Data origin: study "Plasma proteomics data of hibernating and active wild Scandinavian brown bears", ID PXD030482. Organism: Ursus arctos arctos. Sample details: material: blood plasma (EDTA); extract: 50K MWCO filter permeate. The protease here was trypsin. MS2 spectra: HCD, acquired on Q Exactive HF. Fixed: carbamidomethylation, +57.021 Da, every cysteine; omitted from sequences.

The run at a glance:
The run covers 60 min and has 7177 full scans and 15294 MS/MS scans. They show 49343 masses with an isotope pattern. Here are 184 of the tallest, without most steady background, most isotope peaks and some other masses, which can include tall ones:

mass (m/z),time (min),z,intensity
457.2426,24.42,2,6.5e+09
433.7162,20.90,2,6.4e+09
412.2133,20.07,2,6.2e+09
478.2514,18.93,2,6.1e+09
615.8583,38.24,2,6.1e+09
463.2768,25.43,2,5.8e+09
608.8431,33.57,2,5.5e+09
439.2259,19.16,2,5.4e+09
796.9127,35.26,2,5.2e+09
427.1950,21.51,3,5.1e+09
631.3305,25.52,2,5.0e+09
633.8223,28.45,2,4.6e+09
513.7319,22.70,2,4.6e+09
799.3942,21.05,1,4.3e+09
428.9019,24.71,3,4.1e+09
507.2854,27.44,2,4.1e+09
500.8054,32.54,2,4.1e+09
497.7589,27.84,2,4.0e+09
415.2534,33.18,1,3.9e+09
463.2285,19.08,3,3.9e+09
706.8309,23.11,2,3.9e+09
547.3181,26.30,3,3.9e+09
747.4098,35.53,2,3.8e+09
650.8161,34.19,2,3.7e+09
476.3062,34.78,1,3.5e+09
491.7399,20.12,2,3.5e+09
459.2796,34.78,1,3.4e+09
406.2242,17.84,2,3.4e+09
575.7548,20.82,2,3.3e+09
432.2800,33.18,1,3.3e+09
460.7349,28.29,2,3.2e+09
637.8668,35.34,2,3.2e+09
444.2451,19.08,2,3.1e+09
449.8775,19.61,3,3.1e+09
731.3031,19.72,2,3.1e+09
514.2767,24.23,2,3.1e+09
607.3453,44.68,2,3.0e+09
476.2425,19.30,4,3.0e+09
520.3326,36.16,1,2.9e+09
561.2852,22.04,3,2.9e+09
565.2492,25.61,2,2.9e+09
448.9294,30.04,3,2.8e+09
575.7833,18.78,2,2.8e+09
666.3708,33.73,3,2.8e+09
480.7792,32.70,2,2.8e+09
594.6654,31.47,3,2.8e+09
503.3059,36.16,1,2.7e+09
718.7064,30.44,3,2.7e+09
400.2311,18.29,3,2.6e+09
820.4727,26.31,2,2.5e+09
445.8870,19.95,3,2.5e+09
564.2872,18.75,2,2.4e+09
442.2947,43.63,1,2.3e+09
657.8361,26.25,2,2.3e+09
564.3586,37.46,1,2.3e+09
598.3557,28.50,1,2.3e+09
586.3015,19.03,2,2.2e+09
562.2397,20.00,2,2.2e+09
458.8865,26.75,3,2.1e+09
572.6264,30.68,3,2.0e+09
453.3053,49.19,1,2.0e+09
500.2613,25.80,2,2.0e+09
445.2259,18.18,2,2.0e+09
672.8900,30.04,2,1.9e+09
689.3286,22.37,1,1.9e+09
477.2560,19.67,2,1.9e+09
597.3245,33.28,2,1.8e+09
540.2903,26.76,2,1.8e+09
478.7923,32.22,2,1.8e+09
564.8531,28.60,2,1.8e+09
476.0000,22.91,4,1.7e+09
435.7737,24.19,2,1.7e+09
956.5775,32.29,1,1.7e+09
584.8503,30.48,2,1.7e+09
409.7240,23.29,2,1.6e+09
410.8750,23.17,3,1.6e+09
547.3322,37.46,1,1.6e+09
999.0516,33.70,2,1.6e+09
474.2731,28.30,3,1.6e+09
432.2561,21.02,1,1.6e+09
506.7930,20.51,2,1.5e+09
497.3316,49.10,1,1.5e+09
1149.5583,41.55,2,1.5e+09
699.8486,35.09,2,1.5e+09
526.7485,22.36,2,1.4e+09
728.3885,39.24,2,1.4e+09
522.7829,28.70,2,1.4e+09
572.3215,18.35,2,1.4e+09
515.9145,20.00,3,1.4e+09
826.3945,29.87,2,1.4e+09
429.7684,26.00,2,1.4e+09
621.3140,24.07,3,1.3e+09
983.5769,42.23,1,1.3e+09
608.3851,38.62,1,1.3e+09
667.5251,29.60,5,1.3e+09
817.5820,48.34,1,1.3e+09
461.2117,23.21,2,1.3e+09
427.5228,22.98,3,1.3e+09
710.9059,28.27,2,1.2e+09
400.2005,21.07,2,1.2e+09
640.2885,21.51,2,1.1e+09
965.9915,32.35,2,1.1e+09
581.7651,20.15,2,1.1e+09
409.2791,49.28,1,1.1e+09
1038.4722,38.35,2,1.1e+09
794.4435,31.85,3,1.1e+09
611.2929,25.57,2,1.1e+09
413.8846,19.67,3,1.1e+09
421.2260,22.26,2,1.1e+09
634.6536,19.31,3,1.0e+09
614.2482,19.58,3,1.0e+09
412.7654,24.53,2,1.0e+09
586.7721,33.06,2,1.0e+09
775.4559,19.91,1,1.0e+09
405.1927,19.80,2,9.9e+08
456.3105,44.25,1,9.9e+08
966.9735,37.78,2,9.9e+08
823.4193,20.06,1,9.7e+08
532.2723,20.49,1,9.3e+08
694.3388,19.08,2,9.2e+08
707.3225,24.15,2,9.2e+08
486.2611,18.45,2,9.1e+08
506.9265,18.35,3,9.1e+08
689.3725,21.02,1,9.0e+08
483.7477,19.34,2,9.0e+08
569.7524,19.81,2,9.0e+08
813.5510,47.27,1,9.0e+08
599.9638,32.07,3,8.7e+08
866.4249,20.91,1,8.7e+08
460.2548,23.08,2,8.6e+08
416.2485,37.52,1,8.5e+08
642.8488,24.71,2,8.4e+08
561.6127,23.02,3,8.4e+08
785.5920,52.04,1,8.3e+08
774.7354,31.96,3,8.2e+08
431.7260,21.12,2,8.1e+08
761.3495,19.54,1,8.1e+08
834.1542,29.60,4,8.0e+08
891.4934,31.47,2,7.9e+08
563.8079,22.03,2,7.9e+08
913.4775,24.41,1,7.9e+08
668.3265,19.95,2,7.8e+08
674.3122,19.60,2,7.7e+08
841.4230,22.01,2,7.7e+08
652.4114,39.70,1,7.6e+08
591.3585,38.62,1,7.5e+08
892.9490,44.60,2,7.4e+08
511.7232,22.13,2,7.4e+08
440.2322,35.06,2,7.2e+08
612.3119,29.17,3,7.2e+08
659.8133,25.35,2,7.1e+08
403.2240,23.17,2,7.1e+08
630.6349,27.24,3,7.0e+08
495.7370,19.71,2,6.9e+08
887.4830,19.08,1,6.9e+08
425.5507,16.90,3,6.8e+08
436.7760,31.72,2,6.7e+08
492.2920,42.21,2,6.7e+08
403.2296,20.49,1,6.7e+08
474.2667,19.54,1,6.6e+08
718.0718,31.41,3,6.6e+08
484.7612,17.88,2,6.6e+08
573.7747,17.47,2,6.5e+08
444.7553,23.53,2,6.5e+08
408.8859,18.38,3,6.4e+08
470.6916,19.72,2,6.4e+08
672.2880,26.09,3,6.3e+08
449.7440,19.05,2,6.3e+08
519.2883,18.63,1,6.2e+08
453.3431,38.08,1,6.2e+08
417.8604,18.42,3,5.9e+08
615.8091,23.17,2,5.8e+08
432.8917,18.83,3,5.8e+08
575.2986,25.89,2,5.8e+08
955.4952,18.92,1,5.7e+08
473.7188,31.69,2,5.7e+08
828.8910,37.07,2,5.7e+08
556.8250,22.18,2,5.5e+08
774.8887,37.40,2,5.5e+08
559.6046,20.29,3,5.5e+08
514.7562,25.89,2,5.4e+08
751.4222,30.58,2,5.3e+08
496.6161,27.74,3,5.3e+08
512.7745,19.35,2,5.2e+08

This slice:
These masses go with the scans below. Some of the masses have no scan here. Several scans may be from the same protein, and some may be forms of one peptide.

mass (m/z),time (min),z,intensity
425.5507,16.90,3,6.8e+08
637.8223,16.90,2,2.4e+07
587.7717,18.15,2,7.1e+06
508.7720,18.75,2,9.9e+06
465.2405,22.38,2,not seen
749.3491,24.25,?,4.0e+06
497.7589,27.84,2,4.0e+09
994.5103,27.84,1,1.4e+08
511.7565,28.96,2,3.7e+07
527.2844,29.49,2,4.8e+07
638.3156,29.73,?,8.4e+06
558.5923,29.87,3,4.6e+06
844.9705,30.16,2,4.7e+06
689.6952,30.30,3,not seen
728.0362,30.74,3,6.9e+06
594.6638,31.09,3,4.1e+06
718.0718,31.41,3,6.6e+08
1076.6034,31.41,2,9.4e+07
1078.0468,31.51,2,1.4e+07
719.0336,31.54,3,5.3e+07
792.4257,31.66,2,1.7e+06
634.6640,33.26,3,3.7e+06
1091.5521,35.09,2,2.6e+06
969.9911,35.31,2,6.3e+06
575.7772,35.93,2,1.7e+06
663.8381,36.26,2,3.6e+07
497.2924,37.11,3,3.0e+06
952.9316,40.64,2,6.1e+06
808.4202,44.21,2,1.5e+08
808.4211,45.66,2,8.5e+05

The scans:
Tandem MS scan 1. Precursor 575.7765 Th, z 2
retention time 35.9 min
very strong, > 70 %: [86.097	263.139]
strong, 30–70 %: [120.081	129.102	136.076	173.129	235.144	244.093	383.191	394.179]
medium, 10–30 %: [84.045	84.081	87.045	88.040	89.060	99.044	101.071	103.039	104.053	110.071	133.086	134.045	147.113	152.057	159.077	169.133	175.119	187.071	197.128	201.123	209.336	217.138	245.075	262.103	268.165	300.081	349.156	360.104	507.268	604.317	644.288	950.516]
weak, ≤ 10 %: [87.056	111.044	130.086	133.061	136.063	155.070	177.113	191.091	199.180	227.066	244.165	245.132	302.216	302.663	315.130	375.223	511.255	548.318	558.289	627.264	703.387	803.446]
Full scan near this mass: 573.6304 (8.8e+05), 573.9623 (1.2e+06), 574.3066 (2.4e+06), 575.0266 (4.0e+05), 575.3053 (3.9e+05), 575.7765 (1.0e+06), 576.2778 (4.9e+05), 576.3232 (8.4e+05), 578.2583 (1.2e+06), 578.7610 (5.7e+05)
Best hit: YVMLPVADQD (secure)
Identified fragments: 84.045 [Imm-Q-17] | 86.097 [Imm-L/I] | 88.040 [Imm-D] | 101.071 [Imm-Q] | 104.053 [Imm-M] | 134.045 [y(1)] | 136.076 [Imm-Y] | 159.077 [int(AD-28)] | 169.133 [int(PV-28)] | 187.071 [int(AD)] | 197.128 [int(PV)] | 235.144 [a(2)] | 244.093 [y(2)-18] | 245.075 [y(2)-17] | 245.132 [b(2)-18] | 262.103 [y(2)] | 263.139 [b(2)] | 268.165 [int(PVA)] | 315.130 [int(ADQ)] | 360.104 [y(3)-17] | 383.191 [int(PVAD)] | 394.179 [b(3)] | 507.268 [b(4)] | 511.255 [int(PVADQ)] | 604.317 [b(5)] | 627.264 [y(6)-17] | 644.288 [y(6)] | 703.387 [b(6)]

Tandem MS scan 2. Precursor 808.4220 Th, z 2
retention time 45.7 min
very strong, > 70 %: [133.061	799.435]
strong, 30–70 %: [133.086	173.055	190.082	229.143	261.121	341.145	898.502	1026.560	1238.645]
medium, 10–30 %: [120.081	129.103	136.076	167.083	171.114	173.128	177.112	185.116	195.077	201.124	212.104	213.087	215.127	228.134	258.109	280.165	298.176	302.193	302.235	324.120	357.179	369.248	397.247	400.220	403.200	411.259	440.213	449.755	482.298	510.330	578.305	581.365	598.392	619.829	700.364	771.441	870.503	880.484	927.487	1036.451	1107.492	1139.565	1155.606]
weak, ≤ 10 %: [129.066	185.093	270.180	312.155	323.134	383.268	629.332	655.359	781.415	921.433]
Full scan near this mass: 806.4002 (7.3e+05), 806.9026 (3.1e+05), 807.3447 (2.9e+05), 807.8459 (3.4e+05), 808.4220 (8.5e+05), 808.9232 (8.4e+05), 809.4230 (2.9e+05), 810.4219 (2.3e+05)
Best hit: VPSILAW[Dioxidation]VQETVAGN (probable)
Identified fragments: 129.066 [int(AG)] | 133.061 [y(1)] | 167.083 [int(PS-18)] | 171.114 [int(VA)] | 173.055 [y(2)-17] | 173.128 [int(SI-28)] | 185.093 [int(PS)] | 190.082 [y(2)] | 201.124 [int(SI)] | 228.134 [int(VQ)] | 258.109 [int(QE)] | 261.121 [y(3)] | 280.165 [int(PSI-18)] | 298.176 [int(PSI)] | 357.179 [int(VQE)] | 369.248 [a(4)] | 397.247 [b(4)] | 403.200 [int(LAW[Dioxidation])] | 411.259 [int(PSIL)] | 482.298 [int(PSILA)] | 510.330 [b(5)] | 581.365 [b(6)] | 700.364 [int(PSILAW[Dioxidation])] | 771.441 [a(7)] | 799.435 [b(7)] | 870.503 [a(8)] | 880.484 [b(8)-18] | 898.502 [b(8)] | 1026.560 [b(9)] | 1155.606 [b(10)] | 1238.645 [b(11)-18]

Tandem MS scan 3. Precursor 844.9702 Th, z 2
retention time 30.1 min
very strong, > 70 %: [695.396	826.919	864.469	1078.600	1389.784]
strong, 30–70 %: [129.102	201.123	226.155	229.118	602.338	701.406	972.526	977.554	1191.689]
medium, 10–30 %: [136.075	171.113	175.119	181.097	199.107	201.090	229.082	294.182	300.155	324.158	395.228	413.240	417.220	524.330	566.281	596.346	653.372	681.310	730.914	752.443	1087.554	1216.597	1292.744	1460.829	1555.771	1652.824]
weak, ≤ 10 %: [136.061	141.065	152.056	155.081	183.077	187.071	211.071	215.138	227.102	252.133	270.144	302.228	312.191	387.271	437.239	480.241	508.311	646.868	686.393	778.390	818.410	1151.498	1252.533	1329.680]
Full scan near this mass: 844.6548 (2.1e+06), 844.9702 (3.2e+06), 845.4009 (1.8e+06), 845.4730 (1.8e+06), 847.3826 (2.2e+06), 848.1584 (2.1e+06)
Best hit: DIAPTLTLYVGKNQR (secure)
Identified fragments: 136.075 [Imm-Y] | 171.113 [int(PT-28)] | 175.119 [y(1)] | 181.097 [int(PT-18)] | 199.107 [int(PT)] | 201.123 [a(2)] | 215.138 [int(TL)] | 229.118 [b(2)] | 252.133 [int(APT-18)] | 270.144 [int(APT)] | 294.182 [int(PTL-18)] | 300.155 [b(3)] | 312.191 [int(PTL)] | 413.240 [int(PTLT)] | 417.220 [y(3)] | 480.241 [b(5)-18] | 596.346 [y(10)^2] | 602.338 [y(5)] | 646.868 [y(11)^2] | 686.393 [y(12)-18^2] | 695.396 [y(12)^2] | 701.406 [y(6)] | 730.914 [y(13)^2] | 864.469 [y(7)] | 977.554 [y(8)] | 1078.600 [y(9)] | 1191.689 [y(10)] | 1389.784 [y(12)] | 1460.829 [y(13)]

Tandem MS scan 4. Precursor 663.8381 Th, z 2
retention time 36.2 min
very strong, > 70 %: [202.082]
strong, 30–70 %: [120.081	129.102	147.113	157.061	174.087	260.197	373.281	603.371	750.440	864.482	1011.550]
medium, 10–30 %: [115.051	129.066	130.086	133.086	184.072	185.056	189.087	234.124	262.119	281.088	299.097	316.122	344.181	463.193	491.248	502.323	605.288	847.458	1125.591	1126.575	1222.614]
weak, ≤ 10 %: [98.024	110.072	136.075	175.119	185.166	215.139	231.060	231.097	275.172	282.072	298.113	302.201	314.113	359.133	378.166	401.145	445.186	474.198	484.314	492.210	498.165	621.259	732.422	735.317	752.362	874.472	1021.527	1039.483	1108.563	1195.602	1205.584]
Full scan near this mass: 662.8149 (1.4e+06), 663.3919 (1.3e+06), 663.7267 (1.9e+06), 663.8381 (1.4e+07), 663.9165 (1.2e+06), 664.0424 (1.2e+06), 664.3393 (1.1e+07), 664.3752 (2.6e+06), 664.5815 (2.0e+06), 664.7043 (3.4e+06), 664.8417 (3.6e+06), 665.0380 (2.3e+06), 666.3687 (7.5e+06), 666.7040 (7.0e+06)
Best hit: NSNFNFTELLK (secure)
Identified fragments: 120.081 [Imm-F] | 129.102 [y(1)-18] | 130.086 [y(1)-17] | 147.113 [y(1)] | 174.087 [a(2)] | 184.072 [b(2)-18] | 185.056 [b(2)-17] | 202.082 [b(2)] | 231.097 [int(TE)] | 234.124 [int(NF-28)] | 260.197 [y(2)] | 262.119 [int(NF)] | 298.113 [b(3)-18] | 299.097 [b(3)-17] | 316.122 [b(3)] | 344.181 [int(TEL)] | 373.281 [y(3)] | 378.166 [int(FTE)] | 445.186 [b(4)-18] | 463.193 [b(4)] | 484.314 [y(4)-18] | 491.248 [int(FTEL)] | 492.210 [int(NFTE)] | 502.323 [y(4)] | 603.371 [y(5)] | 732.422 [y(6)-18] | 750.440 [y(6)] | 847.458 [y(7)-17] | 864.482 [y(7)] | 1011.550 [y(8)] | 1108.563 [y(9)-17] | 1125.591 [y(9)] | 1195.602 [y(10)-17]

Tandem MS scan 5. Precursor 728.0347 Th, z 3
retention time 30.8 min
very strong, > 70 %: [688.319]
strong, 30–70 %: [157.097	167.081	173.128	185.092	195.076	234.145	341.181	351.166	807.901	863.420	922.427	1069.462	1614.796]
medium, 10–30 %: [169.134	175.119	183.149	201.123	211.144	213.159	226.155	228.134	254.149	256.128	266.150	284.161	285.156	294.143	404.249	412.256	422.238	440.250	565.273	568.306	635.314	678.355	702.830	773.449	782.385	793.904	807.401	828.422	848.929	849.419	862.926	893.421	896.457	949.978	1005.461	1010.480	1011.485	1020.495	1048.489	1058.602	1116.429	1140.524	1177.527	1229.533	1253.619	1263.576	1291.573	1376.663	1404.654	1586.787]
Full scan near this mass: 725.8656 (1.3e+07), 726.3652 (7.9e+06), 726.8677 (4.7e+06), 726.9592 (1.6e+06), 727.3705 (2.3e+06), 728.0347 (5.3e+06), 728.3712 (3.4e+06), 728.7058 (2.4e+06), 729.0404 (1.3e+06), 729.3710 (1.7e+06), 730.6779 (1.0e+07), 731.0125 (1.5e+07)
Best hit: SPVGVQPILNEHT[Formyl]FCAGLSK (probable)
Identified fragments: 157.097 [a(2)] | 167.081 [b(2)-18] | 173.128 [int(LS-28)] | 183.149 [int(PI-28)] | 185.092 [b(2)] | 201.123 [int(LS)] | 211.144 [int(PI)] | 228.134 [int(VQ)] | 234.145 [y(2)] | 254.149 [int(PVG)] | 266.150 [b(3)-18] | 284.161 [b(3)] | 285.156 [int(GVQ)] | 341.181 [b(4)] | 404.249 [y(4)] | 412.256 [a(5)] | 422.238 [b(5)-18] | 440.250 [b(5)] | 568.306 [b(6)] | 635.314 [y(6)] | 702.830 [y(12)^2] | 782.385 [y(7)] | 807.901 [y(14)^2] | 862.926 [y(15)-18^2] | 863.420 [y(15)-17^2] | 893.421 [y(8)-18] | 949.978 [y(17)^2] | 1048.489 [y(9)] | 1177.527 [y(10)] | 1291.573 [y(11)] | 1404.654 [y(12)] | 1614.796 [y(14)]

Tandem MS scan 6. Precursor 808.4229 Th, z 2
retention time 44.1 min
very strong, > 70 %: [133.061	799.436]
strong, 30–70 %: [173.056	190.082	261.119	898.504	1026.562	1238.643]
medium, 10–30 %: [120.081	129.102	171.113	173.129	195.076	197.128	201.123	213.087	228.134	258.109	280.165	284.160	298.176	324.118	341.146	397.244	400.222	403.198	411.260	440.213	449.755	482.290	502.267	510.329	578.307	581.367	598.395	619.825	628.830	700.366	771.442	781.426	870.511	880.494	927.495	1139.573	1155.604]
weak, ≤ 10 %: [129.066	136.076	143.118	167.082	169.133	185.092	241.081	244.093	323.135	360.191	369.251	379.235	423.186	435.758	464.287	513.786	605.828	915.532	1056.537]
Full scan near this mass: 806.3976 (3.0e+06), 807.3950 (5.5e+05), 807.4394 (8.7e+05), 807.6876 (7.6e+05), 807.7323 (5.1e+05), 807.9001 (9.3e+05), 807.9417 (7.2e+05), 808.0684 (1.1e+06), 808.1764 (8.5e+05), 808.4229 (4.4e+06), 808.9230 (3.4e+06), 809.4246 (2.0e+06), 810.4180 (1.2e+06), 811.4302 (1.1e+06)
The same precursor as scan 2, but 2 min earlier. Shared peaks include that scan's b(6), b(7), b(8), b(9), b(10), y(1), y(2) and y(3).
Best hit: VPSILAW[Dioxidation]VQETVAGN (probable)
Identified fragments: 129.066 [int(AG)] | 133.061 [y(1)] | 143.118 [int(VA-28)] | 167.082 [int(PS-18)] | 169.133 [a(2)] | 171.113 [int(VA)] | 173.056 [y(2)-17] | 173.129 [int(SI-28)] | 185.092 [int(PS)] | 190.082 [y(2)] | 197.128 [b(2)] | 201.123 [int(SI)] | 228.134 [int(VQ)] | 244.093 [y(3)-17] | 258.109 [int(QE)] | 261.119 [y(3)] | 280.165 [int(PSI-18)] | 284.160 [b(3)] | 298.176 [int(PSI)] | 360.191 [y(4)] | 369.251 [a(4)] | 379.235 [b(4)-18] | 397.244 [b(4)] | 403.198 [int(LAW[Dioxidation])] | 411.260 [int(PSIL)] | 502.267 [int(LAW[Dioxidation]V)] | 510.329 [b(5)] | 581.367 [b(6)] | 700.366 [int(PSILAW[Dioxidation])] | 771.442 [a(7)] | 781.426 [b(7)-18] | 799.436 [b(7)] | 870.511 [a(8)] | 880.494 [b(8)-18] | 898.504 [b(8)] | 1026.562 [b(9)] | 1155.604 [b(10)] | 1238.643 [b(11)-18]

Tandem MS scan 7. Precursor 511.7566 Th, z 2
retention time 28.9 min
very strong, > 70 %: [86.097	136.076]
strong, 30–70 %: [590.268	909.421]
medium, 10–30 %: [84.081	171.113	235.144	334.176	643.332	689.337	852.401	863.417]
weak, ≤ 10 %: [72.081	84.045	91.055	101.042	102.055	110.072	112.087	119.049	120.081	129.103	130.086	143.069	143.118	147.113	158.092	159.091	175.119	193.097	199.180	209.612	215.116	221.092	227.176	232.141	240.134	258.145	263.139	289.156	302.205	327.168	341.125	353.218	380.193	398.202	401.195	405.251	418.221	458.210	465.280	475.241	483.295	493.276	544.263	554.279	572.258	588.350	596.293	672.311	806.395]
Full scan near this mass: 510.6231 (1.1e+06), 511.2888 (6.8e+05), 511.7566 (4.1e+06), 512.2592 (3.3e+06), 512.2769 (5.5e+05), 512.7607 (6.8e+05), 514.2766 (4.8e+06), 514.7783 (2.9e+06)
Best hit: IGYVS[Formyl]GWGR (probable)
Identified fragments: 72.081 [Imm-V] | 86.097 [Imm-L/I] | 112.087 [Imm-R-17] | 136.076 [Imm-Y] | 143.118 [a(2)] | 158.092 [y(1)-17] | 159.091 [Imm-W] | 171.113 [b(2)] | 175.119 [y(1)] | 193.097 [int(GY-28)] | 215.116 [y(2)-17] | 221.092 [int(GY)] | 232.141 [y(2)] | 235.144 [int(YV-28)] | 263.139 [int(YV)] | 334.176 [b(3)] | 401.195 [y(3)-17] | 418.221 [y(3)] | 458.210 [y(4)-17] | 475.241 [y(4)] | 572.258 [y(5)-18] | 590.268 [y(5)] | 672.311 [y(6)-17] | 689.337 [y(6)] | 852.401 [y(7)] | 909.421 [y(8)]

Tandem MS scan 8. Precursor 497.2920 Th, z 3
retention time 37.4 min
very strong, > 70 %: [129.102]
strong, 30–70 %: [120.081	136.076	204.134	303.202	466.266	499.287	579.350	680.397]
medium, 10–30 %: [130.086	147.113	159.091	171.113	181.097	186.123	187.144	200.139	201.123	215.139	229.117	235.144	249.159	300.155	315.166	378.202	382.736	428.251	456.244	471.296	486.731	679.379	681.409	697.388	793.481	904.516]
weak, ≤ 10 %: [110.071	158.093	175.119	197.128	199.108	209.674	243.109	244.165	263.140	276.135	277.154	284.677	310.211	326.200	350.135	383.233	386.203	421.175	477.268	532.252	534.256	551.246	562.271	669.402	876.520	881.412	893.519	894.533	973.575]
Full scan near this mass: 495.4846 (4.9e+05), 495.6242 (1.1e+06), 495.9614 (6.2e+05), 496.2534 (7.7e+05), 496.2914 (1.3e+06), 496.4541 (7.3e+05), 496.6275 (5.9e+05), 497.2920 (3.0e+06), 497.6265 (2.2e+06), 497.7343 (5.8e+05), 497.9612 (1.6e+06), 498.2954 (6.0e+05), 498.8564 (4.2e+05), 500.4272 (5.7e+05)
Best hit: AKDIAPTLTLYVGK (secure)
Identified fragments: 129.102 [y(1)-18] | 130.086 [y(1)-17] | 136.076 [Imm-Y] | 147.113 [y(1)] | 171.113 [int(PT-28)] | 181.097 [int(PT-18)] | 186.123 [y(2)-18] | 187.144 [int(TL-28)] | 197.128 [int(TL-18)] | 199.108 [int(PT)] | 200.139 [b(2)] | 201.123 [int(DI-28)] | 204.134 [y(2)] | 215.139 [int(TL)] | 229.117 [int(DI)] | 235.144 [int(YV-28)] | 249.159 [int(LY-28)] | 263.140 [int(YV)] | 277.154 [int(LY)] | 300.155 [int(DIA)] | 303.202 [y(3)] | 315.166 [b(3)] | 378.202 [int(TLY)] | 428.251 [b(4)] | 466.266 [y(4)] | 471.296 [a(5)] | 477.268 [int(TLYV)] | 499.287 [b(5)] | 579.350 [y(5)] | 679.379 [b(7)-18] | 680.397 [y(6)] | 697.388 [b(7)] | 793.481 [y(7)] | 876.520 [y(8)-18] | 894.533 [y(8)] | 973.575 [y(9)-18]

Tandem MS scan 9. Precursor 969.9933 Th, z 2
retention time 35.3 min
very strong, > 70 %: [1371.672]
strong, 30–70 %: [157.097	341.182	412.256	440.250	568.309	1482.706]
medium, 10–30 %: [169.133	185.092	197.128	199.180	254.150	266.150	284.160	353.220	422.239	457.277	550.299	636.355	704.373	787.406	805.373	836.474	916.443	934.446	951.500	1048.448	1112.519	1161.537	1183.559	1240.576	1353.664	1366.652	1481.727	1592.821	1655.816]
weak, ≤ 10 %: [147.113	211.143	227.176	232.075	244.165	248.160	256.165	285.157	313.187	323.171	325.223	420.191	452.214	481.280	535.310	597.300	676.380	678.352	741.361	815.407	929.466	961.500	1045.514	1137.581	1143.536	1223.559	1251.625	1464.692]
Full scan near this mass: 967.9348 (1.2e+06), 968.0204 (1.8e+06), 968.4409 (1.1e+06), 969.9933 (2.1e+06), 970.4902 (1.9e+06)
Against scan 5, the neutral mass is about 243.11 Da lighter. Recurring here: scan 5's b(2), b(3), b(4), b(5) and b(6). Moved by the same mass: that scan's y(9) to 805.373 (y(7) here), y(11) to 1048.448 (y(9) here), y(12) to 1161.537 (y(10) here), y(14) to 1371.672 (y(12) here).
Best hit: SPVGVQPILNEHTFCAGL (secure)
Identified fragments: 157.097 [a(2)] | 169.133 [int(PV-28)] | 185.092 [b(2)] | 197.128 [int(PV)] | 199.180 [int(IL-28)] | 211.143 [int(PI)] | 227.176 [int(IL)] | 232.075 [int(CA)] | 254.150 [int(PVG)] | 256.165 [a(3)] | 266.150 [b(3)-18] | 284.160 [b(3)] | 285.157 [int(GVQ)] | 313.187 [a(4)] | 323.171 [b(4)-18] | 341.182 [b(4)] | 353.220 [int(PVGV)] | 412.256 [a(5)] | 420.191 [y(4)] | 422.239 [b(5)-18] | 440.250 [b(5)] | 481.280 [int(PVGVQ)] | 550.299 [b(6)-18] | 568.309 [b(6)] | 678.352 [b(13)-17^2] | 704.373 [int(PILNEH)] | 741.361 [y(13)-18^2] | 805.373 [y(7)] | 1048.448 [y(9)] | 1161.537 [y(10)] | 1353.664 [y(12)-18] | 1371.672 [y(12)] | 1481.727 [y(13)-18] | 1482.706 [y(13)-17] | 1655.816 [y(15)]

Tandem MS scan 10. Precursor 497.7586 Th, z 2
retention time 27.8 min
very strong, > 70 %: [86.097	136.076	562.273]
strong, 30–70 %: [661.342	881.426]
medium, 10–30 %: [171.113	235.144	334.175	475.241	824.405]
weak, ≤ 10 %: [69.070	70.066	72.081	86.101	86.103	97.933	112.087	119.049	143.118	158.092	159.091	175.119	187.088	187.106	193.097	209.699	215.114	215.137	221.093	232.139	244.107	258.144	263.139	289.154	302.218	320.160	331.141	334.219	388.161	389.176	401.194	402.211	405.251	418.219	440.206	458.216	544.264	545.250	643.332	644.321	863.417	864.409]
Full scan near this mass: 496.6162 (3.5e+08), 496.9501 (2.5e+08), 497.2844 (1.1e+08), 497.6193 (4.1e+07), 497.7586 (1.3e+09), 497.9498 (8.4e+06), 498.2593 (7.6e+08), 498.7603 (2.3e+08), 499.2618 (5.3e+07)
Compared with scan 7, this peptide measures about 28.00 Da lighter. Recurring here: scan 7's b(2), b(3), y(1), y(2), y(3) and y(4). Moved by the same mass: scan 7's y(5) to 562.273, y(6) to 661.342, y(7) to 824.405, y(8) to 881.426.
Best hit: IGYVSGWGR (secure)
Identified fragments: 72.081 [Imm-V] | 86.097 [Imm-L/I] | 112.087 [Imm-R-17] | 136.076 [Imm-Y] | 143.118 [a(2)] | 158.092 [y(1)-17] | 159.091 [Imm-W] | 171.113 [b(2)] | 175.119 [y(1)] | 187.106 [int(VS)] | 193.097 [int(GY-28)] | 215.114 [y(2)-17] | 221.093 [int(GY)] | 232.139 [y(2)] | 235.144 [int(YV-28)] | 244.107 [int(GW)] | 263.139 [int(YV)] | 320.160 [int(GYV)] | 331.141 [int(SGW)] | 334.175 [b(3)] | 388.161 [int(SGWG)] | 401.194 [y(3)-17] | 418.219 [y(3)] | 458.216 [y(4)-17] | 475.241 [y(4)] | 544.264 [y(5)-18] | 545.250 [y(5)-17] | 562.273 [y(5)] | 643.332 [y(6)-18] | 644.321 [y(6)-17] | 661.342 [y(6)] | 824.405 [y(7)] | 863.417 [y(8)-18] | 881.426 [y(8)]

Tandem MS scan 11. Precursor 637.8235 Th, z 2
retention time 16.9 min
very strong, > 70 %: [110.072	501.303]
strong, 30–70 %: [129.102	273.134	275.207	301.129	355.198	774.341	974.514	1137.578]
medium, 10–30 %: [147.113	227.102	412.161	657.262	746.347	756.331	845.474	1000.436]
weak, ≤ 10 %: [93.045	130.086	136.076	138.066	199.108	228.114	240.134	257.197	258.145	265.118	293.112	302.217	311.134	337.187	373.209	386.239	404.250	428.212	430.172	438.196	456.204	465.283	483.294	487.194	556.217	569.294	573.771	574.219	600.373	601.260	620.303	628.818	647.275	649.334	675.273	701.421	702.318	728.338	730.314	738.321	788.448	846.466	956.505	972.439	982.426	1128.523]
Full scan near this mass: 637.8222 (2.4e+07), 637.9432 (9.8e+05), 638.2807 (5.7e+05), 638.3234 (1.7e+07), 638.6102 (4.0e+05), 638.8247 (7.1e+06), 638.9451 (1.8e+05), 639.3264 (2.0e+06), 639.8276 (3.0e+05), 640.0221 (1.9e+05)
Best hit: HYEGSTVPEKK (secure)
Identified fragments: 110.072 [Imm-H] | 129.102 [y(1)-18] | 130.086 [y(1)-17] | 136.076 [Imm-Y] | 147.113 [y(1)] | 199.108 [int(PE-28)] | 227.102 [int(PE)] | 240.134 [int(EK-18)] | 257.197 [y(2)-18] | 258.145 [int(EK)] | 265.118 [int(YE-28)] | 273.134 [a(2)] | 275.207 [y(2)] | 293.112 [int(YE)] | 301.129 [b(2)] | 337.187 [int(PEK-18)] | 355.198 [int(PEK)] | 386.239 [y(3)-18] | 404.250 [y(3)] | 412.161 [b(3)-18] | 430.172 [b(3)] | 483.294 [y(4)-18] | 487.194 [b(4)] | 501.303 [y(4)] | 556.217 [b(5)-18] | 569.294 [y(10)^2] | 574.219 [b(5)] | 600.373 [y(5)] | 628.818 [precursor-18^2] | 647.275 [a(6)] | 657.262 [b(6)-18] | 675.273 [b(6)] | 701.421 [y(6)] | 746.347 [a(7)] | 756.331 [b(7)-18] | 774.341 [b(7)] | 788.448 [y(7)] | 845.474 [y(8)] | 956.505 [y(9)-18] | 972.439 [a(9)] | 974.514 [y(9)] | 982.426 [b(9)-18] | 1000.436 [b(9)] | 1128.523 [b(10)] | 1137.578 [y(10)]

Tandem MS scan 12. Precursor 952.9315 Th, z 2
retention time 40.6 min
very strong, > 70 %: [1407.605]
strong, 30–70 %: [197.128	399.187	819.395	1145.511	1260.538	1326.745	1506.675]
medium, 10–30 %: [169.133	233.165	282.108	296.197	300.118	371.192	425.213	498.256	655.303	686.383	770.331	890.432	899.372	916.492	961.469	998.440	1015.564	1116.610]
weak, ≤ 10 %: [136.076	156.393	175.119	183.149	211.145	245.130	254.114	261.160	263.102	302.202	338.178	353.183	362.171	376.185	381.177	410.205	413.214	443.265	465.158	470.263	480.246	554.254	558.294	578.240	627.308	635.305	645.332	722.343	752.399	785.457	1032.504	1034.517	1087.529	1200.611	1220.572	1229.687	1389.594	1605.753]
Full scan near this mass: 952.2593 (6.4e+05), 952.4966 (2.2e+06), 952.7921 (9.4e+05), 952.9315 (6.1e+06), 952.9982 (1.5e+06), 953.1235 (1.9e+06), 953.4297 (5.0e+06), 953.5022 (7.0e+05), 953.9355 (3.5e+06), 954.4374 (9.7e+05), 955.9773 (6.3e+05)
Best hit: DSPVVFDFVEDTESYR (secure)
Identified fragments: 136.076 [Imm-Y] | 169.133 [int(PV-28)] | 175.119 [y(1)] | 197.128 [int(PV)] | 263.102 [int(FD)] | 282.108 [b(3)-18] | 296.197 [int(PVV)] | 300.118 [b(3)] | 362.171 [int(VFD)] | 371.192 [a(4)] | 381.177 [b(4)-18] | 399.187 [b(4)] | 425.213 [y(3)] | 443.265 [int(PVVF)] | 470.263 [a(5)] | 480.246 [b(5)-18] | 498.256 [b(5)] | 554.254 [y(4)] | 558.294 [int(PVVFD)] | 627.308 [b(6)-18] | 655.303 [y(5)] | 770.331 [y(6)] | 899.372 [y(7)] | 998.440 [y(8)] | 1145.511 [y(9)] | 1260.538 [y(10)] | 1389.594 [y(11)-18] | 1407.605 [y(11)] | 1506.675 [y(12)] | 1605.753 [y(13)]
Probably co-isolated: LFDSDPITVMVPEVVSR, 2+, precursor 952.50. Ions: 261.160 [b(2)] | 376.185 [b(3)] | 686.383 [y(6)] | 916.492 [y(8)] | 1015.564 [y(9)] | 1116.610 [y(10)] | 1229.687 [y(11)] | 1326.745 [y(12)]

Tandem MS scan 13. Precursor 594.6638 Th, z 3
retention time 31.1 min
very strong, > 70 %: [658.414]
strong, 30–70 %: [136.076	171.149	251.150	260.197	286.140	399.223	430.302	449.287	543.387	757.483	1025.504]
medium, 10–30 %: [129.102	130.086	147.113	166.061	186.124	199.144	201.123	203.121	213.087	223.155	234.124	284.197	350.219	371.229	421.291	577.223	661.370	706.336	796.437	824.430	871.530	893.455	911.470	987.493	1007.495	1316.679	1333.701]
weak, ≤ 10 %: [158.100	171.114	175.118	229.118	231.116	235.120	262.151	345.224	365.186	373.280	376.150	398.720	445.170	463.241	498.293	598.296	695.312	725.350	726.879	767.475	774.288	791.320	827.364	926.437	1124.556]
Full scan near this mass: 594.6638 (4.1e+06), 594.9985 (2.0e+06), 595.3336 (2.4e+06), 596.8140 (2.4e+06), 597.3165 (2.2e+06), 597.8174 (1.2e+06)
Best hit: VVLHPDYSNVDIGLIK (secure)
Identified fragments: 129.102 [y(1)-18] | 130.086 [y(1)-17] | 136.076 [Imm-Y] | 147.113 [y(1)] | 171.114 [int(IG)] | 171.149 [a(2)] | 199.144 [b(2)] | 201.123 [int(DI-28)] | 213.087 [int(PD)] | 223.155 [int(LH-28)] | 229.118 [int(DI)] | 235.120 [int(HP)] | 251.150 [int(LH)] | 260.197 [y(2)] | 284.197 [int(IGL)] | 286.140 [int(DIG)] | 350.219 [int(VLH)] | 373.280 [y(3)] | 376.150 [int(PDY)] | 399.223 [int(DIGL)] | 421.291 [a(4)] | 430.302 [y(4)] | 449.287 [b(4)] | 543.387 [y(5)] | 577.223 [int(PDYSN)] | 658.414 [y(6)] | 661.370 [b(6)] | 726.879 [y(13)-18^2] | 757.483 [y(7)] | 796.437 [a(7)] | 824.430 [b(7)] | 871.530 [y(8)] | 893.455 [b(8)-18] | 911.470 [b(8)] | 1007.495 [b(9)-18] | 1025.504 [b(9)] | 1316.679 [y(12)-17] | 1333.701 [y(12)]

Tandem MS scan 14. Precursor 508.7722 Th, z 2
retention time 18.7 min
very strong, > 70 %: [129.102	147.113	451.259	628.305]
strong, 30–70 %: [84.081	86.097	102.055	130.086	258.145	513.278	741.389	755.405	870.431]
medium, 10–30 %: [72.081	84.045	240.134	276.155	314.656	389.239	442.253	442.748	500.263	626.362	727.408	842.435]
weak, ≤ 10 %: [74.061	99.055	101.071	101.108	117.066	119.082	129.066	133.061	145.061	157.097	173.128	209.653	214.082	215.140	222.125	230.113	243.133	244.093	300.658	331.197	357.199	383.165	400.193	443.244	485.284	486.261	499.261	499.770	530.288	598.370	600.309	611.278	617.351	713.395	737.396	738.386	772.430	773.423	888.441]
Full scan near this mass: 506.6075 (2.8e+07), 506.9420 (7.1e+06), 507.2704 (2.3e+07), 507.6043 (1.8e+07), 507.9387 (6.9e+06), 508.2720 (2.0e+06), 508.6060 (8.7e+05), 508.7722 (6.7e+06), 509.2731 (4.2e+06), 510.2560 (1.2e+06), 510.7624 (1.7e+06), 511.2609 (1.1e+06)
Best hit: N[Deamidated]QRVEIEK (secure)
Identified fragments: 72.081 [Imm-V] | 84.045 [Imm-E-18] | 84.081 [Imm-K-17] | 86.097 [Imm-L/I] | 101.071 [Imm-Q] | 101.108 [Imm-K] | 102.055 [Imm-E] | 129.102 [y(1)-18] | 130.086 [y(1)-17] | 147.113 [y(1)] | 215.140 [int(EI-28)] | 243.133 [int(EI)] | 244.093 [b(2)] | 258.145 [y(2)-18] | 276.155 [y(2)] | 314.656 [b(5)^2] | 383.165 [b(3)-17] | 389.239 [y(3)] | 400.193 [b(3)] | 442.253 [y(7)-18^2] | 442.748 [y(7)-17^2] | 451.259 [y(7)^2] | 499.261 [b(4)] | 499.770 [precursor-18^2] | 500.263 [precursor-17^2] | 513.278 [int(QRVE)] | 600.309 [a(5)] | 611.278 [b(5)-17] | 617.351 [y(5)] | 628.305 [b(5)] | 713.395 [a(6)] | 741.389 [b(6)] | 842.435 [a(7)] | 870.431 [b(7)]

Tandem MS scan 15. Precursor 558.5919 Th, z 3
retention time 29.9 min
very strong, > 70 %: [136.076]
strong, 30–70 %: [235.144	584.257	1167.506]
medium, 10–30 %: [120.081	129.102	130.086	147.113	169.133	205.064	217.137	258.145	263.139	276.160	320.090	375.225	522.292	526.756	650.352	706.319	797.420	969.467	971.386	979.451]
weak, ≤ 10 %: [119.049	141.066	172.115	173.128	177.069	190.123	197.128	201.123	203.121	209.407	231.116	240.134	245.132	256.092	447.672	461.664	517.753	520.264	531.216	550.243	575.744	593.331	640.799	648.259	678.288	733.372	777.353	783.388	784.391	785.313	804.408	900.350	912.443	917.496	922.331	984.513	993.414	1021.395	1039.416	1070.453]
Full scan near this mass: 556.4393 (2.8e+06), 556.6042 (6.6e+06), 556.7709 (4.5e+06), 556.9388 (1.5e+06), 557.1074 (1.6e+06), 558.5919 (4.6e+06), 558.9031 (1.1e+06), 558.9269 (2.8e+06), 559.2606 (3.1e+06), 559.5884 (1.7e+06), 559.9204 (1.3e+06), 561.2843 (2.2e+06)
Best hit: YVMLPVADQDNCVK plus a sodium ion in place of a proton (+21.982 Da), site not determined (probable)
Identified fragments: 129.102 [y(1)-18] | 130.086 [y(1)-17] | 136.076 [Imm-Y] | 147.113 [y(1)] | 169.133 [int(PV-28)] | 197.128 [int(PV)] | 203.121 [int(VM-28)] | 231.116 [int(VM)] | 235.144 [a(2)] | 245.132 [b(2)-18] | 263.139 [b(2)] | 575.744 [y(10)-17^2] | 584.257 [y(10)^2] | 640.799 [y(11)^2] | 648.259 [int(PVADQD[Cation:Na])] | 706.319 [y(12)^2] | 900.350 [y(7)] | 971.386 [y(8)] | 1070.453 [y(9)] | 1167.506 [y(10)]

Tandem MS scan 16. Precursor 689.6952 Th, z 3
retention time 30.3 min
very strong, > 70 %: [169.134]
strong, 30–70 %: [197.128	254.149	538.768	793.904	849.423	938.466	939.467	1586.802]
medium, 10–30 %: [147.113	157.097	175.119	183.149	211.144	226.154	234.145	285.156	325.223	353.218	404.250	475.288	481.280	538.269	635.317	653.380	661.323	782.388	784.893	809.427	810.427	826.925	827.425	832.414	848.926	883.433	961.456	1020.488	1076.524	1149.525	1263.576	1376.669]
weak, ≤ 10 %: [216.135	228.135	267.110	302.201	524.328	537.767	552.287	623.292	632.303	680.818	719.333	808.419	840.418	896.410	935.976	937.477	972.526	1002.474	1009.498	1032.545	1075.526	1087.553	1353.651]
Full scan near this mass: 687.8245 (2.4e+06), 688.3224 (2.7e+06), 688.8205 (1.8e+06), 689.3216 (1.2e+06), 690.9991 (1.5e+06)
Relative to scan 5, this peptide measures about 115.02 Da lighter. Shared peaks include that scan's y(2), y(4), y(6) and y(7).
Best hit: PVGVQPILNEHTFCAGLSK (secure)
Identified fragments: 147.113 [y(1)] | 157.097 [int(VG)] | 169.134 [a(2)] | 183.149 [int(PI-28)] | 197.128 [b(2)] | 211.144 [int(PI)] | 216.135 [y(2)-18] | 226.154 [a(3)] | 228.135 [int(VQ)] | 234.145 [y(2)] | 254.149 [b(3)] | 267.110 [int(EH)] | 285.156 [int(GVQ)] | 325.223 [a(4)] | 353.218 [b(4)] | 404.250 [y(4)] | 475.288 [y(5)] | 481.280 [b(5)] | 623.292 [y(11)-18^2] | 635.317 [y(6)] | 782.388 [y(7)] | 784.893 [y(14)-18^2] | 793.904 [y(14)^2] | 832.414 [b(15)^2] | 848.926 [y(15)-18^2] | 849.423 [y(15)-17^2] | 883.433 [y(8)] | 935.976 [y(17)^2] | 1002.474 [y(9)-18] | 1020.488 [y(9)] | 1149.525 [y(10)] | 1263.576 [y(11)] | 1376.669 [y(12)] | 1586.802 [y(14)]

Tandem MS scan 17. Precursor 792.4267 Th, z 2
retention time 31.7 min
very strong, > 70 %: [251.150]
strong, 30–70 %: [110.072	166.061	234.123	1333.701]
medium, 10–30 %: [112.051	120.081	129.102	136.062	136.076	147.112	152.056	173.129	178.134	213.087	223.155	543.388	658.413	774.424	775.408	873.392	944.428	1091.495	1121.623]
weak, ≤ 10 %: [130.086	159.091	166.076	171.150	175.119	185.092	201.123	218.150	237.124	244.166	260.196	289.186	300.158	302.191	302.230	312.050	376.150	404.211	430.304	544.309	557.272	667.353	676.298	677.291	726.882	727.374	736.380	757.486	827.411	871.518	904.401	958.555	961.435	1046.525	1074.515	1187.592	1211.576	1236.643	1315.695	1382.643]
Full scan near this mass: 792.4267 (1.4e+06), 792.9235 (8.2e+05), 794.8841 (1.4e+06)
Against scan 13, this peptide measures about 198.13 Da lighter. Recurring here: that scan's y(1), y(2), y(4), y(5), y(6), y(7), y(8) and y(12). Shifted by that mass: scan 13's b(4) to 251.150 (b(2) here).
Best hit: LHPDYSNVDIGLIK (secure)
Identified fragments: 110.072 [Imm-H] | 129.102 [y(1)-18] | 130.086 [y(1)-17] | 136.076 [Imm-Y] | 147.112 [y(1)] | 185.092 [int(PD-28)] | 213.087 [int(PD)] | 223.155 [a(2)] | 251.150 [b(2)] | 260.196 [y(2)] | 376.150 [int(PDY)] | 430.304 [y(4)] | 543.388 [y(5)] | 658.413 [y(6)] | 667.353 [y(12)^2] | 676.298 [int(PDYSNV)] | 726.882 [y(13)-18^2] | 727.374 [y(13)-17^2] | 757.486 [y(7)] | 871.518 [y(8)] | 958.555 [y(9)] | 1121.623 [y(10)] | 1211.576 [b(11)] | 1236.643 [y(11)] | 1315.695 [y(12)-18] | 1333.701 [y(12)]

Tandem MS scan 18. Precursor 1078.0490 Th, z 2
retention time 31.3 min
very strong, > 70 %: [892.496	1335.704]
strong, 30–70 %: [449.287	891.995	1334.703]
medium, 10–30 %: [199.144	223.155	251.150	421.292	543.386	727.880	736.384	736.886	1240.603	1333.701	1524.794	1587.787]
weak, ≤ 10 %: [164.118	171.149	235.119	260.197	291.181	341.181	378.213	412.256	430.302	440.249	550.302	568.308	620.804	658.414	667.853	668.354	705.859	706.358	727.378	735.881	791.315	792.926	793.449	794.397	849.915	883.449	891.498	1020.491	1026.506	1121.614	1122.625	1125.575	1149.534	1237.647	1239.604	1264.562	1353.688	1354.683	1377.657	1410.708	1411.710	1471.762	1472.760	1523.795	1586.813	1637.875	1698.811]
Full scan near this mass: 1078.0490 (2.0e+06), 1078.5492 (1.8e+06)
Relative to scan 5, this peptide measures about 27.00 Da lighter. The peaks in common include that scan's b(4), b(5) and b(6). Shifted by that mass, divided by the ion's charge: scan 5's y(11) to 1264.562, y(12) to 1377.657, y(14) to 1587.787, y(14)^2 to 794.397.
Best hit: SPVGVQPILN[Deamidated]EHTFCAGLSK (probable)
Identified fragments: 341.181 [b(4)] | 412.256 [a(5)] | 440.249 [b(5)] | 550.302 [b(6)-18] | 568.308 [b(6)] | 794.397 [y(14)^2] | 849.915 [y(15)-17^2] | 1020.491 [y(9)] | 1149.534 [y(10)] | 1264.562 [y(11)] | 1377.657 [y(12)] | 1587.787 [y(14)] | 1698.811 [y(15)-17]

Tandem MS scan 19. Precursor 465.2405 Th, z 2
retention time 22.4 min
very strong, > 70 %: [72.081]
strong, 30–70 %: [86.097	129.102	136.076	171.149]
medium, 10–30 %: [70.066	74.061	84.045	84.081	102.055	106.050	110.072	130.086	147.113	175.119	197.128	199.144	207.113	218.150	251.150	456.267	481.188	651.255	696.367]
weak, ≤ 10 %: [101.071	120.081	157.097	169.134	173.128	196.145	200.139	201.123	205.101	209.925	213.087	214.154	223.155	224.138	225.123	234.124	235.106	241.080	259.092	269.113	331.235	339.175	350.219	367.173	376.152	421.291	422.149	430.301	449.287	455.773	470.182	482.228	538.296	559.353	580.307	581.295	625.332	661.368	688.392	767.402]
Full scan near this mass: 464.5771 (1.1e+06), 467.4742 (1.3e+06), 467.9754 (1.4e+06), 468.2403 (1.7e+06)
Best hit: VVLHPDYS (outside chance)
Identified fragments: 70.066 [Imm-P] | 72.081 [Imm-V] | 86.097 [Imm-L/I] | 106.050 [y(1)] | 110.072 [Imm-H] | 136.076 [Imm-Y] | 171.149 [a(2)] | 199.144 [b(2)] | 213.087 [int(PD)] | 223.155 [int(LH-28)] | 251.150 [int(LH)] | 269.113 [y(2)] | 350.219 [int(VLH)] | 376.152 [int(PDY)] | 421.291 [a(4)] | 449.287 [b(4)] | 481.188 [y(4)] | 661.368 [b(6)]

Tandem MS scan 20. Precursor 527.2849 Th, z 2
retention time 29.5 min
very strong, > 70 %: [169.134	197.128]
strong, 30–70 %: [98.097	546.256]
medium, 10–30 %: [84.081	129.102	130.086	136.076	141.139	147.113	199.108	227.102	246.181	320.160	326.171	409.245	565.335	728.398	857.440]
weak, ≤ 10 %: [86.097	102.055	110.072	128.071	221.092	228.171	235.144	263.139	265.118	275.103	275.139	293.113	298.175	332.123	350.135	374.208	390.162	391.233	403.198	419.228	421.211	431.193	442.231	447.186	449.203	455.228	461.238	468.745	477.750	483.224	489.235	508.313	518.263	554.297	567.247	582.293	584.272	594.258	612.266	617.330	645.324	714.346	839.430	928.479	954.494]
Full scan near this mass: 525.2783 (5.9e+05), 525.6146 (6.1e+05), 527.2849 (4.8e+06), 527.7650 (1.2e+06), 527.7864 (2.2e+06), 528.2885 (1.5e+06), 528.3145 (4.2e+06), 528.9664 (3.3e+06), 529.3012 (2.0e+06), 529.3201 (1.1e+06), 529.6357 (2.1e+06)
Best hit: [Delta:H(2)C(2)]-VAEYGVYVK (favoured)
Identified fragments: 84.081 [Imm-K-17] | 98.097 [a(1)] | 102.055 [Imm-E] | 129.102 [y(1)-18] | 130.086 [y(1)-17] | 136.076 [Imm-Y] | 147.113 [y(1)] | 169.134 [a(2)] | 197.128 [b(2)] | 221.092 [int(YG)] | 228.171 [y(2)-18] | 235.144 [int(VY-28)] | 246.181 [y(2)] | 263.139 [int(VY)] | 265.118 [int(EY-28)] | 275.103 [int(EY-18)] | 293.113 [int(EY)] | 298.175 [a(3)] | 320.160 [int(YGV)] | 326.171 [b(3)] | 332.123 [int(EYG-18)] | 350.135 [int(EYG)] | 391.233 [y(3)-18] | 409.245 [y(3)] | 419.228 [int(GVYV)] | 449.203 [int(EYGV)] | 461.238 [a(4)] | 483.224 [int(YGVY)] | 489.235 [b(4)] | 508.313 [y(4)] | 518.263 [a(5)] | 546.256 [b(5)] | 565.335 [y(5)] | 617.330 [a(6)] | 645.324 [b(6)] | 728.398 [y(6)] | 839.430 [y(7)-18] | 857.440 [y(7)] | 928.479 [y(8)]

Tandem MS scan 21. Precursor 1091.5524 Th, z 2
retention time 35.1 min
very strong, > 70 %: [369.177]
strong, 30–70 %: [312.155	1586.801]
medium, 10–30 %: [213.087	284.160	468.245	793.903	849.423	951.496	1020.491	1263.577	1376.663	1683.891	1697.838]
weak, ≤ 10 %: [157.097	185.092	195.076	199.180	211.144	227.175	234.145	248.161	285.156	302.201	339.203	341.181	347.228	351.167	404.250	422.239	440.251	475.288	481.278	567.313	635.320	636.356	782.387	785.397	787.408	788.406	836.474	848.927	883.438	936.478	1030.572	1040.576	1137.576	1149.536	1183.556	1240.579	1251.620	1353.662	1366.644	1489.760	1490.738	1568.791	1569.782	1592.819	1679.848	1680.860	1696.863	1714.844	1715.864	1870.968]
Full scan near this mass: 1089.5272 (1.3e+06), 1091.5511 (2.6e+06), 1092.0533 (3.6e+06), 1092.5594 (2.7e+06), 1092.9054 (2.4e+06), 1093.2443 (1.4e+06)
Same neutral mass as scan 5, in a different charge state, but 4 min later. A modification may sit on another residue here, which would move the fragments between the two sites. The peaks in common include scan 5's y(2), y(4), y(6) and y(7).
Best hit: [Formyl]-SPVGVQPILNEHTFCAGLSK (probable)
Identified fragments: 157.097 [int(VG)] | 185.092 [a(2)] | 195.076 [b(2)-18] | 199.180 [int(IL-28)] | 211.144 [int(PI)] | 213.087 [b(2)] | 227.175 [int(IL)] | 234.145 [y(2)] | 284.160 [a(3)] | 285.156 [int(GVQ)] | 312.155 [b(3)] | 339.203 [int(QPI)] | 341.181 [a(4)] | 347.228 [y(3)] | 351.167 [b(4)-18] | 369.177 [b(4)] | 404.250 [y(4)] | 440.251 [a(5)] | 468.245 [b(5)] | 475.288 [y(5)] | 481.278 [int(PVGVQ)] | 567.313 [int(PILNE)] | 635.320 [y(6)] | 782.387 [y(7)] | 785.397 [y(14)-17^2] | 793.903 [y(14)^2] | 848.927 [y(15)-18^2] | 849.423 [y(15)-17^2] | 883.438 [y(8)] | 1020.491 [y(9)] | 1149.536 [y(10)] | 1263.577 [y(11)] | 1376.663 [y(12)] | 1568.791 [y(14)-18] | 1569.782 [y(14)-17] | 1586.801 [y(14)] | 1697.838 [y(15)-17] | 1714.844 [y(15)]

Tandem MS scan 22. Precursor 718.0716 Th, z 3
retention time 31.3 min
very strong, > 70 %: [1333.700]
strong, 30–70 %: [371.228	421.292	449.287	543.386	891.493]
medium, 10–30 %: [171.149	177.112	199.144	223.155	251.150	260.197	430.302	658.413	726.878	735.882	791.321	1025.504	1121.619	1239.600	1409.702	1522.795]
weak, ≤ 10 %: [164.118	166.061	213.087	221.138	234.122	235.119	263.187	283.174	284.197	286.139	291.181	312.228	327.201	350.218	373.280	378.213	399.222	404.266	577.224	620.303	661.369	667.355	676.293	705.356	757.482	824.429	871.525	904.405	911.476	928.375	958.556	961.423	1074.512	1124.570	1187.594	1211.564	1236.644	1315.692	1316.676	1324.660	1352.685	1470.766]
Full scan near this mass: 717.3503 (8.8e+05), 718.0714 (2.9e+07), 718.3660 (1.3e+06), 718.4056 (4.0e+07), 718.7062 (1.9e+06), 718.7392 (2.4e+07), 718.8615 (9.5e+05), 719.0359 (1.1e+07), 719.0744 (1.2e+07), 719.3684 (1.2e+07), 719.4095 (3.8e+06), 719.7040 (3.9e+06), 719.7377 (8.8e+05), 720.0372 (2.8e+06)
Compared with scan 13, the neutral mass is about 370.22 Da heavier. Shared peaks include scan 13's y(2), y(3), y(4), y(5), y(6), y(7), y(8) and y(12).
Best hit: IEKVVLHPDYSNVDIGLIK (secure)
Identified fragments: 171.149 [int(VV-28)] | 177.112 [b(3)-18^2] | 199.144 [int(VV)] | 213.087 [int(PD)] | 223.155 [int(LH-28)] | 235.119 [int(HP)] | 251.150 [int(LH)] | 260.197 [y(2)] | 284.197 [int(IGL)] | 286.139 [int(DIG)] | 312.228 [int(VVL)] | 350.218 [int(VLH)] | 371.228 [b(3)] | 373.280 [y(3)] | 399.222 [int(DIGL)] | 430.302 [y(4)] | 449.287 [int(VVLH)] | 543.386 [y(5)] | 577.224 [int(PDYSN)] | 658.413 [y(6)] | 667.355 [y(12)^2] | 676.293 [int(PDYSNV)] | 726.878 [y(13)-18^2] | 735.882 [y(13)^2] | 757.482 [y(7)] | 871.525 [y(8)] | 891.493 [y(16)^2] | 958.556 [y(9)] | 1121.619 [y(10)] | 1236.644 [y(11)] | 1315.692 [y(12)-18] | 1316.676 [y(12)-17] | 1333.700 [y(12)] | 1470.766 [y(13)]

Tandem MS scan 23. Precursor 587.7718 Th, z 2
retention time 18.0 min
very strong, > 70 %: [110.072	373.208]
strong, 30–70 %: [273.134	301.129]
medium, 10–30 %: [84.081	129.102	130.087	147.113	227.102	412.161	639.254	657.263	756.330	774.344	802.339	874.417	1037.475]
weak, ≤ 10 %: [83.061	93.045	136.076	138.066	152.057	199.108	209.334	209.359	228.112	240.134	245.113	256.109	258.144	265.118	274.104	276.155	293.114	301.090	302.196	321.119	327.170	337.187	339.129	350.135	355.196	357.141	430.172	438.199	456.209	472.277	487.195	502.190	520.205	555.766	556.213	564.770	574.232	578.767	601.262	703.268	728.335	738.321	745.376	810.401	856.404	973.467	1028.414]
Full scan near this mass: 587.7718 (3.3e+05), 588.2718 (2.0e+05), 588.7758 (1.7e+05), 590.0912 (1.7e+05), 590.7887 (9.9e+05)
Against scan 11, this peptide measures about 100.10 Da lighter. The peaks in common include that scan's b(2), b(3), b(4), b(5) and y(1). Moved by the same mass: scan 11's y(8) to 745.376 (y(7) here), y(9) to 874.417 (y(8) here), y(10) to 1037.475 (y(9) here).
Best hit: HYEGST[Formyl]VPEK (favoured) / HYEGS[Formyl]TVPEK (outside chance)
Identified fragments (top candidate): 84.081 [Imm-K-17] | 110.072 [Imm-H] | 129.102 [y(1)-18] | 130.087 [y(1)-17] | 136.076 [Imm-Y] | 147.113 [y(1)] | 199.108 [int(PE-28)] | 227.102 [int(PE)] | 258.144 [y(2)-18] | 265.118 [int(YE-28)] | 273.134 [a(2)] | 274.104 [int(EGS)] | 276.155 [y(2)] | 293.114 [int(YE)] | 301.129 [b(2)] | 350.135 [int(YEG)] | 355.196 [y(3)-18] | 373.208 [y(3)] | 412.161 [b(3)-18] | 430.172 [b(3)] | 472.277 [y(4)] | 487.195 [b(4)] | 556.213 [b(5)-18] | 574.232 [b(5)] | 578.767 [precursor-18^2] | 703.268 [b(6)] | 745.376 [y(7)] | 774.344 [a(7)] | 802.339 [b(7)] | 856.404 [y(8)-18] | 874.417 [y(8)] | 1037.475 [y(9)]

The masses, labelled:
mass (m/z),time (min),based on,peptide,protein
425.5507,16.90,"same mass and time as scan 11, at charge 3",HYEGSTVPEKK,Haptoglobin (A0A452S2W8)
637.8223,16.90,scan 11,HYEGSTVPEKK,Haptoglobin (A0A452S2W8)
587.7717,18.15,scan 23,HYEGST[Formyl]VPEK (site uncertain),Haptoglobin (A0A452S2W8)
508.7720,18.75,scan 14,N[Deamidated]QRVEIEK,Haptoglobin (A0A452S2W8)
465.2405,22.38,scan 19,VVLHPDYS (only a guess),"Haptoglobin (A0A452S2W8), if the peptide is right"
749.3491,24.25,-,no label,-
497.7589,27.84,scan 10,IGYVSGWGR,Haptoglobin (A0A452S2W8)
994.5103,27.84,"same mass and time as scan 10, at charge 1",IGYVSGWGR,Haptoglobin (A0A452S2W8)
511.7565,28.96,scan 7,IGYVS[Formyl]GWGR,Haptoglobin (A0A452S2W8)
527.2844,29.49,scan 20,[Delta:H(2)C(2)]-VAEYGVYVK (uncertain),"Haptoglobin (A0A452S2W8), if the peptide is right"
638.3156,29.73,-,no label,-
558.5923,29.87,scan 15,"YVMLPVADQDNCVK plus a sodium ion in place of a proton (+21.982 Da), site not determined",Haptoglobin (A0A452S2W8)
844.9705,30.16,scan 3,DIAPTLTLYVGKNQR,Haptoglobin (A0A452S2W8)
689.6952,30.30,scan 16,PVGVQPILNEHTFCAGLSK,Haptoglobin (A0A452S2W8)
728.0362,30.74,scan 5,SPVGVQPILNEHT[Formyl]FCAGLSK,Haptoglobin (A0A452S2W8)
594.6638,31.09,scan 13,VVLHPDYSNVDIGLIK,Haptoglobin (A0A452S2W8)
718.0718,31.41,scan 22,IEKVVLHPDYSNVDIGLIK,Haptoglobin (A0A452S2W8)
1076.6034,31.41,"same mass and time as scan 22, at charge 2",IEKVVLHPDYSNVDIGLIK,Haptoglobin (A0A452S2W8)
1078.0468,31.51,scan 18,SPVGVQPILN[Deamidated]EHTFCAGLSK,Haptoglobin (A0A452S2W8)
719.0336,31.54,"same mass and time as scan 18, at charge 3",SPVGVQPILN[Deamidated]EHTFCAGLSK,Haptoglobin (A0A452S2W8)
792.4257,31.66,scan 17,LHPDYSNVDIGLIK,Haptoglobin (A0A452S2W8)
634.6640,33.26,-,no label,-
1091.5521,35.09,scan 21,[Formyl]-SPVGVQPILNEHTFCAGLSK,Haptoglobin (A0A452S2W8)
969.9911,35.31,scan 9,SPVGVQPILNEHTFCAGL,Haptoglobin (A0A452S2W8)
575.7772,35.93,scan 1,YVMLPVADQD,Haptoglobin (A0A452S2W8)
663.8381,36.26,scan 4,NSNFNFTELLK,Haptoglobin (A0A452S2W8)
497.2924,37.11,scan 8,AKDIAPTLTLYVGK,Haptoglobin (A0A452S2W8)
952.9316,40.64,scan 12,DSPVVFDFVEDTESYR,HRG
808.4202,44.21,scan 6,VPSILAW[Dioxidation]VQETVAGN,Haptoglobin (A0A452S2W8)
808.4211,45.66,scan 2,VPSILAW[Dioxidation]VQETVAGN,Haptoglobin (A0A452S2W8)

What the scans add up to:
- Scans 1, 2, 3, 4, 5, 6, 7, 8, 9, 10, 11, 13, 14, 15, 16, 17, 18, 21, 22 and 23: 16 peptides of Haptoglobin (A0A452S2W8, Ursus americanus). These scans cover residues 154-191, 218-262, 266-285 and 332-346 of its 346 residues. Scans 19 and 20 may belong here too.